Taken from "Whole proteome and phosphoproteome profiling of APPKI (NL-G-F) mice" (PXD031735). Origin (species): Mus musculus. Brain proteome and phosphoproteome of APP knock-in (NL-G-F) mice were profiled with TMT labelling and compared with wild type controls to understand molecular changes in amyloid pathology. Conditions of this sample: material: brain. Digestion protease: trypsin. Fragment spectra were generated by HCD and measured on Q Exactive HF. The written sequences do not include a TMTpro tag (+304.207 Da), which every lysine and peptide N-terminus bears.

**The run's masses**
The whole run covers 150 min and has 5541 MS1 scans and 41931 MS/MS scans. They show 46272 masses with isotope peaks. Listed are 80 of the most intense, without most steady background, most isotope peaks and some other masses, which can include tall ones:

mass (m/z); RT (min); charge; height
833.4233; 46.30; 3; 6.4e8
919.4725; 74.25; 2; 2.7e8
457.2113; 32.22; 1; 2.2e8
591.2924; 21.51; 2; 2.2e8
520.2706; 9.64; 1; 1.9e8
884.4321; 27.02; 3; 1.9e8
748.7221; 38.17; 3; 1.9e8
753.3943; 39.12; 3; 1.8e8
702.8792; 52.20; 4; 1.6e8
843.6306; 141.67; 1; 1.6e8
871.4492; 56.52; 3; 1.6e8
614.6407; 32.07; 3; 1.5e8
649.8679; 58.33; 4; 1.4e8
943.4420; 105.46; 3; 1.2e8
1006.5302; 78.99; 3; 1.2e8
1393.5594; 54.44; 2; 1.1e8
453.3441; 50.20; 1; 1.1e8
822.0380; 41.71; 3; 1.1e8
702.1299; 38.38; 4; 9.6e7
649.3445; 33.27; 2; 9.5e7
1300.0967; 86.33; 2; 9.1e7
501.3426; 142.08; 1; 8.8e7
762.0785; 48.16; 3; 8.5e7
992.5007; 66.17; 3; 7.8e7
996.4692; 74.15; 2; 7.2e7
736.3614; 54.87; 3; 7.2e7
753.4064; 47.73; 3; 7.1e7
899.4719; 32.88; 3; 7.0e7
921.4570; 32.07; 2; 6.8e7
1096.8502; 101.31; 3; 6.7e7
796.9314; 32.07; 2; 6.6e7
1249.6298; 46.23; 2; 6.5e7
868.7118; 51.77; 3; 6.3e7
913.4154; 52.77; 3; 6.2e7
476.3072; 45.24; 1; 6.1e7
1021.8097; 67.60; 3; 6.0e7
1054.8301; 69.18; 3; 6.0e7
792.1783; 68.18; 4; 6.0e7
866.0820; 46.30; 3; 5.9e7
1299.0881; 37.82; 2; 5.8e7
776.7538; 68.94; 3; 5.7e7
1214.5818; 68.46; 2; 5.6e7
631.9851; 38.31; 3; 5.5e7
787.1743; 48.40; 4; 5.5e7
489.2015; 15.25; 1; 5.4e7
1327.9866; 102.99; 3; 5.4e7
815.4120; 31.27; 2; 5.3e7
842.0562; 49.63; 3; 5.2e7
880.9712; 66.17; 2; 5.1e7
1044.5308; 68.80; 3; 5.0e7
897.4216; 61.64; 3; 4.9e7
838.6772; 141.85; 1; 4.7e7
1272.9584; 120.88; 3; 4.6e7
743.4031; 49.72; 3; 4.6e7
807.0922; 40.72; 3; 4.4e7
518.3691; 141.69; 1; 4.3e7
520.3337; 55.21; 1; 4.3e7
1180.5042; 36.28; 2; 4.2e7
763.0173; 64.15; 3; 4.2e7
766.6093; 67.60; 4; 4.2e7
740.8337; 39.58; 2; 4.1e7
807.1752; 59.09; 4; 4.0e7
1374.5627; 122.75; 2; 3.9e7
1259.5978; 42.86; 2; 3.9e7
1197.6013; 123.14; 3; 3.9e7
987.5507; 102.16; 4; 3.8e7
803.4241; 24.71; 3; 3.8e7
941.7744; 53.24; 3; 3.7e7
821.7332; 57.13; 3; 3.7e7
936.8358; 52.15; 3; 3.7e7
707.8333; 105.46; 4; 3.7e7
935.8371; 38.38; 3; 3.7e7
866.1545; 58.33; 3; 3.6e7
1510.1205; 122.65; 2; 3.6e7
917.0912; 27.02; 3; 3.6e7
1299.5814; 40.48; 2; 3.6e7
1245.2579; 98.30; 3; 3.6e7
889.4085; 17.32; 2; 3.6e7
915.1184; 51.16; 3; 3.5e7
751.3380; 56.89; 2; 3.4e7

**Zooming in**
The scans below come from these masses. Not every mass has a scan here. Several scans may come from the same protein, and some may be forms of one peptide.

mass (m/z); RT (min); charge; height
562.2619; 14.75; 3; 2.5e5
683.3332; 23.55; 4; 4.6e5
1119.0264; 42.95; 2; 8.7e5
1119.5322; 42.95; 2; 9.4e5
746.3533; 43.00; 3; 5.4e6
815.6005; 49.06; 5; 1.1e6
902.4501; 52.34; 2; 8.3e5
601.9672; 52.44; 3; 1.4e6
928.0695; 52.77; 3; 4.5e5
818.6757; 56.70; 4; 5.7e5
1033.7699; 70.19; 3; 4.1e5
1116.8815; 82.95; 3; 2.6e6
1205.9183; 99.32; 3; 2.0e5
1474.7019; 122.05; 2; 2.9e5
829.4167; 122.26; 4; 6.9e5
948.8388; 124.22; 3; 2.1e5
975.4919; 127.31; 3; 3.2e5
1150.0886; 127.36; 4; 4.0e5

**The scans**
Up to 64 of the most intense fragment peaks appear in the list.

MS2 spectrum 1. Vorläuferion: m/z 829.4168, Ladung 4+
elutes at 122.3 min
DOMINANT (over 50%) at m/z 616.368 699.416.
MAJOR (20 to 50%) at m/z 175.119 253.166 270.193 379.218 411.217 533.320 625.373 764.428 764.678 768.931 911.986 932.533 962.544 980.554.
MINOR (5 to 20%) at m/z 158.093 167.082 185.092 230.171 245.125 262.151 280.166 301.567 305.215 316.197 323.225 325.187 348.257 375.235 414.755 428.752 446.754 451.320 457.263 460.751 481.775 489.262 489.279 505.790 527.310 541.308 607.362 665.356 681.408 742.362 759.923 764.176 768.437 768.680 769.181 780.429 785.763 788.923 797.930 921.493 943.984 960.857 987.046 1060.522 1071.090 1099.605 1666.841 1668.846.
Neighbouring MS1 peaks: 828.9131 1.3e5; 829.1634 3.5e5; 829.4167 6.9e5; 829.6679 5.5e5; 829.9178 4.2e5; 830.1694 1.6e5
Annotation:
mz,ion
699.416,y6
616.368,y11-H3PO4++
962.544,y9-H3PO4
411.217,b5-H3PO4++
270.193,LR internal
175.119,y1
665.356,y11++
489.262,b7-H3PO4++
489.279,y4
768.437,y7-H3PO4
987.046,y18-H3PO4++
1071.090,y20-H3PO4++
1668.846,y14-H2O
460.751,b6-H3PO4++
325.187,PIN internal
158.093,y1-NH3
481.775,y9-H3PO4++
185.092,PS internal
262.151,y2
305.215,cleaved tag
943.984,y16++
375.235,y3
1060.522,y9
681.408,y6-H2O
1099.605,y21-H3PO4++
245.125,y2-NH3
167.082,PS-H2O internal
First choice: M[+15.9949]SRGS[+79.9663]VGPAPSLSELDLRPPS[+79.9663]PINLSR picked at isotope +1 (0.60) or M[+15.9949]S[+79.9663]RGSVGPAPSLSELDLRPPS[+79.9663]PINLSR picked at isotope +1 (0.40)
From: Proline-rich transmembrane protein 3 (Prrt3, Q6PE13)

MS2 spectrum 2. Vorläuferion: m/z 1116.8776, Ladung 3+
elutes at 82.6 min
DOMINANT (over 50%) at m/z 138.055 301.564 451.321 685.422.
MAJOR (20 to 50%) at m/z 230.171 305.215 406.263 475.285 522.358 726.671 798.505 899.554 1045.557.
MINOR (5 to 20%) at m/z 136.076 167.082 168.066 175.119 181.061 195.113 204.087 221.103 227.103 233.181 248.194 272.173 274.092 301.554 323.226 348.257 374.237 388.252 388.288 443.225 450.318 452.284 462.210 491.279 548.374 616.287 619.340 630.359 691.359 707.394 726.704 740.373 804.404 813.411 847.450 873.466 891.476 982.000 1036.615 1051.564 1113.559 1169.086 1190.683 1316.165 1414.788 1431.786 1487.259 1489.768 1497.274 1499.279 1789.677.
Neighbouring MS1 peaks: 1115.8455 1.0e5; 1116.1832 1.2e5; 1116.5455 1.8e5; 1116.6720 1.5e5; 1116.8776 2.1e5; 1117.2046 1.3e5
Annotation:
mz,ion
451.321,y1
685.422,y3
305.215,cleaved tag
522.358,y2
798.505,y4
475.285,b2-H3PO4
406.263,b1
899.554,y5
1190.683,y8
813.411,b13-H3PO4++
136.076,immonium Y
891.476,b6-H3PO4
707.394,y11-H3PO4++
691.359,b4-H3PO4
1036.615,y6
630.359,y9-H3PO4++
First choice: TS[+79.9663]SESIYSRPGSSIPGS[+79.9663]PGHTIYAK picked at isotope +1 (0.50) or TSS[+79.9663]ESIYSRPGSSIPGS[+79.9663]PGHTIYAK picked at isotope +1 (0.25) or TSSES[+79.9663]IYSRPGSSIPGS[+79.9663]PGHTIYAK picked at isotope +1 (0.10)
From: Actin-binding LIM protein 1 (Ablim1, Q8K4G5)

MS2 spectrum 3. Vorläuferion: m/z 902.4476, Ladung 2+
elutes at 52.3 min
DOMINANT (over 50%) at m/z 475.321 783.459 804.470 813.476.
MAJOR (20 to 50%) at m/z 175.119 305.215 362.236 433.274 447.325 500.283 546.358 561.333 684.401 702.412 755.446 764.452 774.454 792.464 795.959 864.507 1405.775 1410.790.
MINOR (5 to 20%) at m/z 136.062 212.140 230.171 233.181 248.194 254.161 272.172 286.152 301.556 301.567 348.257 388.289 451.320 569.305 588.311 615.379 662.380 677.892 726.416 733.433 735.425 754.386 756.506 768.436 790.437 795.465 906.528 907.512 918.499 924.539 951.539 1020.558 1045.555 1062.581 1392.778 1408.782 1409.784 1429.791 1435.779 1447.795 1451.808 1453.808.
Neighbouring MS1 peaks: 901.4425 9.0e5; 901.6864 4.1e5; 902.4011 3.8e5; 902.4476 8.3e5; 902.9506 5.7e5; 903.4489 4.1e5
Annotation:
mz,ion
475.321,b2
546.358,b3
362.236,b1
175.119,y1
305.215,cleaved tag
447.325,a2
924.539,y9
272.172,y2
615.379,b4-H3PO4
906.528,y9-H2O
254.161,y2-H2O
907.512,y9-NH3
First choice: GLAS[+79.9663]S[+79.9663]PTGGALRPR (0.90)
From: Proline-rich transmembrane protein 3 (Prrt3, Q6PE13)

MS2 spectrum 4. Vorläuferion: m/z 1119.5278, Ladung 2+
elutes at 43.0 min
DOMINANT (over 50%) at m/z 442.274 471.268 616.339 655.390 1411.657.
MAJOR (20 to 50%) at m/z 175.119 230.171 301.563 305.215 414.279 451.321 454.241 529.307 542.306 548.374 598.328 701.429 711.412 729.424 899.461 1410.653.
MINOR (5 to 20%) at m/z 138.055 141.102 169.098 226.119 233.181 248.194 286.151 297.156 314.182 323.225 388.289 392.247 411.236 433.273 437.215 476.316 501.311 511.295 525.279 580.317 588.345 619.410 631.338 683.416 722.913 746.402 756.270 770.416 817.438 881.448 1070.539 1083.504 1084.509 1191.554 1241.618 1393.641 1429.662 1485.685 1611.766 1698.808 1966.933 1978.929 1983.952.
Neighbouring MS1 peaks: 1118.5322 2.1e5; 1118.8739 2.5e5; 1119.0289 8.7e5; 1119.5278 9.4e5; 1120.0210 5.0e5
Annotation:
mz,ion
655.390,y6
442.274,b1
471.268,y4
616.339,b3
1411.657,y13-H3PO4 isotope
305.215,cleaved tag
414.279,a1
598.328,b3-H2O
729.424,b4
529.307,b2
175.119,y1
899.461,y8
454.241,y4-NH3
701.429,a4
1410.653,y13-H3PO4
711.412,b4-H2O
542.306,y5
588.345,a3
297.156,PAQ internal
770.416,y7
1084.509,y10-H3PO4 isotope
501.311,a2
1083.504,y10-H3PO4
525.279,y5-NH3
286.151,y2-NH3
511.295,b2-H2O
169.098,AP internal
881.448,y8-H2O
141.102,AP-CO internal
First choice: HSSLPTES[+79.9663]DEDIAPAQR picked at isotope +1 (0.85) or HSSLPT[+79.9663]ESDEDIAPAQR picked at isotope +1 (0.15)
From: AP-3 complex subunit delta-1 (Ap3d1, O54774)

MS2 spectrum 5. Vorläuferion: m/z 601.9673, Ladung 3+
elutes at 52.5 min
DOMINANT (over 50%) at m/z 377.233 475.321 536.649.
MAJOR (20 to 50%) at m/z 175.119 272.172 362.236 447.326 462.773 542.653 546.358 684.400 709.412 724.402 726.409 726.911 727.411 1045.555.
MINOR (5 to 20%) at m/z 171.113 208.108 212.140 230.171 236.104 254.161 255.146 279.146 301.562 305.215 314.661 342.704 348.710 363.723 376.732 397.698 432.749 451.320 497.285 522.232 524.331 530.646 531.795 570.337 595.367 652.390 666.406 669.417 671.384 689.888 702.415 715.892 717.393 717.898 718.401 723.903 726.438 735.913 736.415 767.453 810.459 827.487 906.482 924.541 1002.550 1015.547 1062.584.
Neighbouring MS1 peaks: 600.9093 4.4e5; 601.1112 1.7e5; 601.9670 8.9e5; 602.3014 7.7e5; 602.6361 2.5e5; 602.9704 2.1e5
The same neutral mass as scan 3, at another charge and at about the same time. The peaks in common include that scan's b1, b2, b3, y1, y2 and y9.
Annotation:
mz,ion
475.321,b2
462.773,y9++
272.172,y2
709.412,y7-NH3
362.236,b1
546.358,b3
447.326,a2
175.119,y1
810.459,y8-NH3
726.438,y7
363.723,y7++
652.390,y6-NH3
827.487,y8
524.331,y4-NH3
255.146,y2-NH3
924.541,y9
669.417,y6
497.285,y10-H3PO4++
254.161,y2-H2O
305.215,cleaved tag
595.367,y5-NH3
First choice: GLAS[+79.9663]S[+79.9663]PTGGALRPR (0.99)
From: Proline-rich transmembrane protein 3 (Prrt3, Q6PE13)

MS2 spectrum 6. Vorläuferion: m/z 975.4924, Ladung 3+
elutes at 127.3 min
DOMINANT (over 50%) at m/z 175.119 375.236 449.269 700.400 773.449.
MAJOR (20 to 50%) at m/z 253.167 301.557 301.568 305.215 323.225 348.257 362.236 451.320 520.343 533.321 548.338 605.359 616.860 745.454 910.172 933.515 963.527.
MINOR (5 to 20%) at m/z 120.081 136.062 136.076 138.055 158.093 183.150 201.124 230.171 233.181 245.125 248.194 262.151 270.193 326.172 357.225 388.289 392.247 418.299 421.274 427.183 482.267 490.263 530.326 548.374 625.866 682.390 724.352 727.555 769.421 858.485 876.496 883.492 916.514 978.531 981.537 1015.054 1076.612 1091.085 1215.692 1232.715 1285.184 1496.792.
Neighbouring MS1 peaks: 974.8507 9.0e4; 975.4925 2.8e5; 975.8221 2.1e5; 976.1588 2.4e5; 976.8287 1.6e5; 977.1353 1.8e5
Annotation:
mz,ion
375.236,y3
700.400,y6
773.449,b6
175.119,y1
449.269,b2
616.860,y11-H3PO4++
605.359,b4
963.527,y9-H3PO4
548.338,b3
745.454,a6
362.236,b1
305.215,cleaved tag
520.343,a3
158.093,y1-NH3
357.225,y3-H2O
530.326,b3-H2O
490.263,y4
1232.715,y11-H3PO4
270.193,LR internal
883.492,b15-H3PO4++
769.421,y7-H3PO4
421.274,a2
262.151,y2
482.267,y9-H3PO4++
1496.792,b13-H3PO4
245.125,y2-NH3
326.172,PIN[+0.9840] internal
201.124,SL internal
682.390,y6-H2O
First choice: GSVGPAPSLS[+79.9663]ELDLRPPS[+79.9663]PIN[+0.9840]LSR (0.90)
From: Proline-rich transmembrane protein 3 (Prrt3, Q6PE13)

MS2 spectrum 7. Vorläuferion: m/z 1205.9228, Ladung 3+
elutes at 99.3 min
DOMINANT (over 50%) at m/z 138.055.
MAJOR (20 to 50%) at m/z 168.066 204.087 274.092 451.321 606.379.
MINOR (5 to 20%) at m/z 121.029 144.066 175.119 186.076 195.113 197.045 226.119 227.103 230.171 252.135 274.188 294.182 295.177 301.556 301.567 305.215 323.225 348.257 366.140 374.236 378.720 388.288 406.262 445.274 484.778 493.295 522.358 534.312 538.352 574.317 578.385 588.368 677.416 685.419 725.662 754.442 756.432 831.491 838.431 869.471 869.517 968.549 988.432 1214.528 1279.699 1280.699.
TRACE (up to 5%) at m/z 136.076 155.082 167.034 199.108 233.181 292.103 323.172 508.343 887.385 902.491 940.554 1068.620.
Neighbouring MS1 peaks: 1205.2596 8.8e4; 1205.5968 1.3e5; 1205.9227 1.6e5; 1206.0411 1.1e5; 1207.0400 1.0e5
Annotation:
mz,ion
451.321,y1
606.379,b3
831.491,b5
305.215,cleaved tag
493.295,b2
538.352,y2
578.385,a3
484.778,b6++
968.549,b6
534.312,b7++
754.442,y4-H3PO4
588.368,b3-H2O
1280.699,b9-CH4SO isotope
869.471,y5-H3PO4
1279.699,b9-CH4SO
685.419,y3
406.262,b1
294.182,PPV internal
940.554,a6
First choice: TSLPQHVM[+15.9949]EPPVGAAAAGTS[+79.9663]GSSLDS[+79.9663]FSK picked at isotope +2 (0.25) or TSLPQHVM[+15.9949]EPPVGAAAAGTSGSS[+79.9663]LDS[+79.9663]FSK picked at isotope +2 (0.20) or TSLPQHVM[+15.9949]EPPVGAAAAGTSGS[+79.9663]SLDS[+79.9663]FSK picked at isotope +2 (0.20) or TSLPQHVM[+15.9949]EPPVGAAAAGT[+79.9663]SGSSLDS[+79.9663]FSK picked at isotope +2 (0.20)
From: Proline-rich transmembrane protein 3 (Prrt3, Q6PE13)

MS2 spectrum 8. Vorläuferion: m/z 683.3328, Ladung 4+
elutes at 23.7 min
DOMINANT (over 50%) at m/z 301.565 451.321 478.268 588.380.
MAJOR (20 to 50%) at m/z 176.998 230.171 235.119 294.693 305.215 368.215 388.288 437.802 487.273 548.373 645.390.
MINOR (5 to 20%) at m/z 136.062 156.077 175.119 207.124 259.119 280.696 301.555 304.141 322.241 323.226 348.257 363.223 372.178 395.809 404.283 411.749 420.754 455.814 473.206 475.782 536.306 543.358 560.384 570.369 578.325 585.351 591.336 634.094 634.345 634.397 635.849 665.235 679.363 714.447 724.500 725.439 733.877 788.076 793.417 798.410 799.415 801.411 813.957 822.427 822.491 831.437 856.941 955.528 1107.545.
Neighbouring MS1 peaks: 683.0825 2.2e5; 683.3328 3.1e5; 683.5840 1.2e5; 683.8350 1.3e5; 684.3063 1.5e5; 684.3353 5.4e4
Annotation:
mz,ion
588.380,y2
451.321,y1
478.268,b6-H3PO4++
305.215,cleaved tag
294.693,y2++
543.358,b2-NH3
411.749,y4++
363.223,y3++
404.283,b1
725.439,y3
955.528,b6-H3PO4
822.491,y4
560.384,b2
372.178,PHH internal
280.696,b2++
420.754,b5-H3PO4++
570.369,y2-H2O
578.325,b8-H3PO4++
First choice: VRPNS[+79.9663]DLSNSTGQS[+79.9663]PHHK picked at isotope +1 (0.60) or VRPNS[+79.9663]DLSNS[+79.9663]TGQSPHHK picked at isotope +1 (0.15) or VRPNS[+79.9663]DLSNST[+79.9663]GQSPHHK picked at isotope +1 (0.15)
From: MAP/microtubule affinity-regulating kinase 3 (Mark3, Q03141)

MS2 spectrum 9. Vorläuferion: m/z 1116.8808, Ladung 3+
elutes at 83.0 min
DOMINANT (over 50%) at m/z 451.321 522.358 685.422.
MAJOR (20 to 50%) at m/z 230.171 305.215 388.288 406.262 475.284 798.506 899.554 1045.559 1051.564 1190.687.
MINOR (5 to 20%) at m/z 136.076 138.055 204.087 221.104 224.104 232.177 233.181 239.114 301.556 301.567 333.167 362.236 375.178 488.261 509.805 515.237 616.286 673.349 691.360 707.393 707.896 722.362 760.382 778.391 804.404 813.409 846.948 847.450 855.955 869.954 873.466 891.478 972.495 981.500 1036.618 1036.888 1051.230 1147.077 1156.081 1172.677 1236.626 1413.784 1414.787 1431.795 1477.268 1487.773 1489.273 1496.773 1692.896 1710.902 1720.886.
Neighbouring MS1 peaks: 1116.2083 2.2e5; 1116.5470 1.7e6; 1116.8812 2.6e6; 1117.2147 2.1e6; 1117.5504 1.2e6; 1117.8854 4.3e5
Annotation:
mz,ion
451.321,y1
685.422,y3
522.358,y2
305.215,cleaved tag
798.506,y4
1190.687,y8
899.554,y5
475.284,b2-H3PO4
406.262,b1
1414.787,y11-H3PO4 isotope
1413.784,y11-H3PO4
1036.618,y6
813.409,b13-H3PO4++
239.114,HT internal
707.896,y11-H3PO4++ isotope
691.360,b4-H3PO4
509.805,y6-H2O++
707.393,y11-H3PO4++
891.478,b6-H3PO4
1172.677,y8-H2O
221.104,HT-H2O internal
1236.626,y20++
778.391,b5-H3PO4
869.954,b14-H3PO4++
136.076,immonium Y
First choice: TS[+79.9663]SESIYSRPGSSIPGS[+79.9663]PGHTIYAK picked at isotope +1 (0.45) or TSSES[+79.9663]IYSRPGSSIPGS[+79.9663]PGHTIYAK picked at isotope +1 (0.25) or TSS[+79.9663]ESIYSRPGSSIPGS[+79.9663]PGHTIYAK picked at isotope +1 (0.20)
From: Actin-binding LIM protein 1 (Ablim1, Q8K4G5)

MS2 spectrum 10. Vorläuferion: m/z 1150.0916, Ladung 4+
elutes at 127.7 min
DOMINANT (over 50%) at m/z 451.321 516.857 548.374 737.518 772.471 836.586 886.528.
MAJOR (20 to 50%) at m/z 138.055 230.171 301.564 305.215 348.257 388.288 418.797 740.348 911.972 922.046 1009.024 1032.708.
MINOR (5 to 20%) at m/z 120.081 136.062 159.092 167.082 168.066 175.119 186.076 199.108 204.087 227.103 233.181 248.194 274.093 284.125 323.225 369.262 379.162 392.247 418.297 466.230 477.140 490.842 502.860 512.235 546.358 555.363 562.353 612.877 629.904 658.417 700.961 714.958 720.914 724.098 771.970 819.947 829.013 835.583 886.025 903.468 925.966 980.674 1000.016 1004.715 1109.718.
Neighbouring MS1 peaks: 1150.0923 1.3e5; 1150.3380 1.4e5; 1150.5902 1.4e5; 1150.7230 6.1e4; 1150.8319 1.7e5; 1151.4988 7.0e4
Annotation:
mz,ion
548.374,y2
516.857,b4++
886.528,b11++
737.518,b1
451.321,y1
772.471,b9++
836.586,b2
1032.708,b4
922.046,b12++
305.215,cleaved tag
418.797,b2++
1004.715,a4
369.262,b1++
555.363,y4++
512.235,PEGLD internal
159.092,immonium W
629.904,b6++
819.947,y9-H3PO4++
227.103,PE internal
658.417,b7++
829.013,b10++
714.958,b8++
562.353,EK internal
1109.718,y4
284.125,PEG internal
720.914,y7++
199.108,PE-CO internal
490.842,y3++
980.674,y3
546.358,y4-H2O++
477.140,PPS[+79.9663]D internal
612.877,y5++
First choice: KVPVPEGLDLDAWINEPPS[+79.9663]DS[+79.9663]ESEDEKPK (0.80) or KVPVPEGLDLDAWINEPPS[+79.9663]DSES[+79.9663]EDEKPK (0.20)
From: AP-3 complex subunit delta-1 (Ap3d1, O54774)

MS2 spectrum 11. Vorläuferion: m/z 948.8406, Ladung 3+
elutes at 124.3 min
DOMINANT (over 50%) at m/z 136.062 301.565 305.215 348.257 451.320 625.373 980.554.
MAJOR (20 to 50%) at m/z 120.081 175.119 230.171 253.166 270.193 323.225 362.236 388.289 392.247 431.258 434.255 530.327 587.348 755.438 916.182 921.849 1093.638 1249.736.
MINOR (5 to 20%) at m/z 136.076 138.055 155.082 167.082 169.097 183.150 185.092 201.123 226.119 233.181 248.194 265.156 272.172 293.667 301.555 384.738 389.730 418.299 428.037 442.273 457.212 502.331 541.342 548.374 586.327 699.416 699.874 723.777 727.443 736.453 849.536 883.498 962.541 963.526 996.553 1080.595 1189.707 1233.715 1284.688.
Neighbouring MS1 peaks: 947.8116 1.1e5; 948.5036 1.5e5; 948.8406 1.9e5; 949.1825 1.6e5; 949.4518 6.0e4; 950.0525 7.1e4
Annotation:
mz,ion
980.554,y9
625.373,y11++
305.215,cleaved tag
175.119,y1
431.258,b2-H3PO4
755.438,b6-H3PO4
530.327,b3-H3PO4
587.348,b4-H3PO4
1249.736,y11
362.236,b1
699.416,y6
226.119,GPA internal
962.541,y9-H2O
963.526,y9-NH3
883.498,y8
First choice: GS[+79.9663]VGPAPSLSELDLRPPSPINLSR picked at isotope +1 (0.90)
From: Proline-rich transmembrane protein 3 (Prrt3, Q6PE13)

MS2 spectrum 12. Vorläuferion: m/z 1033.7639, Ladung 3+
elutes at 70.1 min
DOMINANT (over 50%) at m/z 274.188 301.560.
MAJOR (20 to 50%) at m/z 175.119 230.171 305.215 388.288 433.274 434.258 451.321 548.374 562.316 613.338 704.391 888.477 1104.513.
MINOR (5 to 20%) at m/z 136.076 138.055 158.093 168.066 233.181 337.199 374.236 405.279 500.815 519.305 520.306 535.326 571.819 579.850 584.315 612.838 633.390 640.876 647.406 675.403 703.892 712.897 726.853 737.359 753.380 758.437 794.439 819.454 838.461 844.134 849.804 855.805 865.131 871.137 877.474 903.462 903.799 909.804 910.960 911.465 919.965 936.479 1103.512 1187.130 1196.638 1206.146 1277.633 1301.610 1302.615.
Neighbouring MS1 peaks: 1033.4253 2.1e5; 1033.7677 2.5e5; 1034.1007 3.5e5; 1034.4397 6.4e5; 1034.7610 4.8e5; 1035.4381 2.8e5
Annotation:
mz,ion
274.188,y2
175.119,y1
305.215,cleaved tag
888.477,b6-H3PO4
433.274,b1
1104.513,y10-H3PO4 isotope
1103.512,y10-H3PO4
520.306,b2
737.359,y6
1301.610,y12-H3PO4
819.454,b5
633.390,b3
136.076,immonium Y
405.279,a1
158.093,y1-NH3
First choice: QSLGES[+79.9663]PRT[+79.9663]LS[+79.9663]PTPS[+79.9663]AEGYQDVR (0.50) or QSLGES[+79.9663]PRT[+79.9663]LS[+79.9663]PT[+79.9663]PSAEGYQDVR (0.25) or QSLGES[+79.9663]PRTLS[+79.9663]PT[+79.9663]PS[+79.9663]AEGYQDVR (0.10)
From: Actin-binding LIM protein 1 (Ablim1, Q8K4G5)

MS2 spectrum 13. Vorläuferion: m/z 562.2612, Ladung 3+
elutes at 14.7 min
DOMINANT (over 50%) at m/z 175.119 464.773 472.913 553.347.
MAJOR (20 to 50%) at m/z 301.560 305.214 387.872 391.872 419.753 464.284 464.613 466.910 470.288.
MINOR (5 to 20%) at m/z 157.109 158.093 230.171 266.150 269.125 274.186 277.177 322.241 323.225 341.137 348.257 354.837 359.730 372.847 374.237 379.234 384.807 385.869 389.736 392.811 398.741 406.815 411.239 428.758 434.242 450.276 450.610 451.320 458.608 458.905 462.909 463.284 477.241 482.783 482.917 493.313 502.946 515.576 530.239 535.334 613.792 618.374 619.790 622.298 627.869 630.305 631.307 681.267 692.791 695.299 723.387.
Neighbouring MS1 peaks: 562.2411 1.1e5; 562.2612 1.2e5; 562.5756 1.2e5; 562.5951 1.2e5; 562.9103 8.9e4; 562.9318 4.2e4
Annotation: no ion series assigned
First choice: unidentified

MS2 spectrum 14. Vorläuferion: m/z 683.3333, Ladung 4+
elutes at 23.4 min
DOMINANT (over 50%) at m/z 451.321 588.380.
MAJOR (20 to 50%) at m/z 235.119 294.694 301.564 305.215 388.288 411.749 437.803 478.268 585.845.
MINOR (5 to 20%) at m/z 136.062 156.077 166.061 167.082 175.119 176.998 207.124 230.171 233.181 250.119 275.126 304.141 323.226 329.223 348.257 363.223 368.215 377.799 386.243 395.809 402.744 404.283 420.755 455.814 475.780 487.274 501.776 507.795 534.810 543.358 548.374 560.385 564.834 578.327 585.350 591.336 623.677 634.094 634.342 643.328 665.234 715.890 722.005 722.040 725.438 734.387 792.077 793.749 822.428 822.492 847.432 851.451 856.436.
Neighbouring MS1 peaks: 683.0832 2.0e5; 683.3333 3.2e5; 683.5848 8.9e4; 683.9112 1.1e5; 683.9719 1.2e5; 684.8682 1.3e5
Annotation:
mz,ion
451.321,y1
588.380,y2
235.119,PH internal
478.268,b6-H3PO4++
305.215,cleaved tag
294.694,y2++
411.749,y4++
420.755,b5-H3PO4++
543.358,b2-NH3
207.124,PH-CO internal
404.283,b1
363.223,y3++
822.492,y4
560.385,b2
725.438,y3
578.327,b8-H3PO4++
534.810,b7-H3PO4++
847.432,y13-H3PO4++
275.126,HH internal
329.223,b3++
386.243,b4++
First choice: VRPNS[+79.9663]DLSNSTGQS[+79.9663]PHHK picked at isotope +1 (0.65) or VRPNS[+79.9663]DLSNS[+79.9663]TGQSPHHK picked at isotope +1 (0.15) or VRPNS[+79.9663]DLSNST[+79.9663]GQSPHHK picked at isotope +1 (0.10)
From: MAP/microtubule affinity-regulating kinase 3 (Mark3, Q03141)

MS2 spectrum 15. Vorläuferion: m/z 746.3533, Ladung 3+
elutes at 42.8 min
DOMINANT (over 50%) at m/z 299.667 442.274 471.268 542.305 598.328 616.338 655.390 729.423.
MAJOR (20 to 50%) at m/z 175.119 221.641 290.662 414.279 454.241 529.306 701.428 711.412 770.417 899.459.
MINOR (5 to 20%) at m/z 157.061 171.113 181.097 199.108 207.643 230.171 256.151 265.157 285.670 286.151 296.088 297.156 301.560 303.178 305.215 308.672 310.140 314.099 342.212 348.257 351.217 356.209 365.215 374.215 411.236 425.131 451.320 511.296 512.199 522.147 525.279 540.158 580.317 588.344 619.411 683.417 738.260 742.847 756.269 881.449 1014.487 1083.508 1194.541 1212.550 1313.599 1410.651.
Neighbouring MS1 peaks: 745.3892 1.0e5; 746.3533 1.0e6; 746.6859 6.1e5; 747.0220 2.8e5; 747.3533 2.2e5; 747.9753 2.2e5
Annotation:
mz,ion
471.268,y4
542.305,y5
655.390,y6
616.338,b3
442.274,b1
598.328,b3-H2O
729.423,b4
299.667,b3-H2O++
701.428,a4
711.412,b4-H2O
770.417,y7
175.119,y1
221.641,b1++
414.279,a1
454.241,y4-NH3
529.306,b2
899.459,y8
308.672,b3++
356.209,b4-H2O++
171.113,PT-CO internal
181.097,PT-H2O internal
199.108,PT internal
588.344,a3
256.151,b2-H2O++
305.215,cleaved tag
265.157,b2++
1212.550,y11-H3PO4
1083.508,y10-H3PO4
297.156,PAQ internal
881.449,y8-H2O
525.279,y5-NH3
1410.651,y13-H3PO4
286.151,y2-NH3
511.296,b2-H2O
1313.599,y12-H3PO4
374.215,y3
742.847,b11-H3PO4++
303.178,y2
365.215,b4++
1014.487,y9
First choice: HSSLPTES[+79.9663]DEDIAPAQR (0.95)
From: AP-3 complex subunit delta-1 (Ap3d1, O54774)

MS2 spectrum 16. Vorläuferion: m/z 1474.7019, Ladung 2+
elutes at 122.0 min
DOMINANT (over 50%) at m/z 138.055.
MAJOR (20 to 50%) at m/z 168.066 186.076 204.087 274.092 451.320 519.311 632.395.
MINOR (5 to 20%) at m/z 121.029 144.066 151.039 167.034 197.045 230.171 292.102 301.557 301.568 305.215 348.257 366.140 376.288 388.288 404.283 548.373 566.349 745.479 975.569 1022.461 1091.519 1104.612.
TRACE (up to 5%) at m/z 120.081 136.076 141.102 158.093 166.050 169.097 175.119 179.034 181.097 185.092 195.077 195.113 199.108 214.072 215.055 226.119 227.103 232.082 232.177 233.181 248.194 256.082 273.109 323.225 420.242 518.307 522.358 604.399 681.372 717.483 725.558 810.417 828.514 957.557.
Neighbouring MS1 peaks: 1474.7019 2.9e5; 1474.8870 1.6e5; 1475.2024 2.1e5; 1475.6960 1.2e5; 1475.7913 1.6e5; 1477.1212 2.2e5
Annotation:
mz,ion
519.311,b2
451.320,y1
632.395,b3
305.215,cleaved tag
1091.519,y7-H3PO4
745.479,b4
1104.612,b7
404.283,b1
566.349,y2
376.288,a1
975.569,b6
604.399,a3
828.514,b5-H2O
957.557,b6-H2O
810.417,y4
717.483,a4
681.372,y3
First choice: VDIITEEMPENALPS[+79.9663]DEDDK (0.99)
From: AP-3 complex subunit delta-1 (Ap3d1, O54774)

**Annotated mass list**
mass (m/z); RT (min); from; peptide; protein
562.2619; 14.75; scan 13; unknown; -
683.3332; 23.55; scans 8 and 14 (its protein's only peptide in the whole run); VRPNS[+79.9663]DLSNSTGQS[+79.9663]PHHK picked at isotope +1 (site uncertain); Mark3 (rests on one peptide)
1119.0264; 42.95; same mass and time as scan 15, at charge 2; HSSLPTES[+79.9663]DEDIAPAQR; Ap3d1
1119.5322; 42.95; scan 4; HSSLPTES[+79.9663]DEDIAPAQR picked at isotope +1 (site uncertain); Ap3d1
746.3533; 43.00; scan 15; HSSLPTES[+79.9663]DEDIAPAQR; Ap3d1
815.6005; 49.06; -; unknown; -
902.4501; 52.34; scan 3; GLAS[+79.9663]S[+79.9663]PTGGALRPR; Prrt3
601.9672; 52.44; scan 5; GLAS[+79.9663]S[+79.9663]PTGGALRPR; Prrt3
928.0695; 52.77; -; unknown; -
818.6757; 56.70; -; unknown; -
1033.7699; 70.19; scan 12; QSLGES[+79.9663]PRT[+79.9663]LS[+79.9663]PTPS[+79.9663]AEGYQDVR (site uncertain); Ablim1
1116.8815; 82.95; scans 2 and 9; TS[+79.9663]SESIYSRPGSSIPGS[+79.9663]PGHTIYAK picked at isotope +1 (site uncertain); Ablim1
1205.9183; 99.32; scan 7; TSLPQHVM[+15.9949]EPPVGAAAAGTS[+79.9663]GSSLDS[+79.9663]FSK picked at isotope +2 (site uncertain); Prrt3
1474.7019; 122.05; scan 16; VDIITEEMPENALPS[+79.9663]DEDDK; Ap3d1
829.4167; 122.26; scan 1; M[+15.9949]SRGS[+79.9663]VGPAPSLSELDLRPPS[+79.9663]PINLSR picked at isotope +1 (site uncertain); Prrt3
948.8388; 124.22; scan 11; GS[+79.9663]VGPAPSLSELDLRPPSPINLSR picked at isotope +1; Prrt3
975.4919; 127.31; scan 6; GSVGPAPSLS[+79.9663]ELDLRPPS[+79.9663]PIN[+0.9840]LSR; Prrt3
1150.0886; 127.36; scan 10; KVPVPEGLDLDAWINEPPS[+79.9663]DS[+79.9663]ESEDEKPK (site uncertain); Ap3d1

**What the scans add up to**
- Scans 1, 3, 5, 6, 7 and 11: 4 peptides of Proline-rich transmembrane protein 3 (Prrt3, Q6PE13). These scans cover residues 779-805, 829-842 and 873-901 of its 971 residues.
- Scans 2, 9 and 12: 2 peptides of Actin-binding LIM protein 1 (Ablim1, Q8K4G5). These scans cover residues 395-419 and 465-487 of its 861 residues.
- Scans 4, 10, 15 and 16: 3 peptides of AP-3 complex subunit delta-1 (Ap3d1, O54774). These scans cover residues 614-642 and 753-789 of its 1199 residues.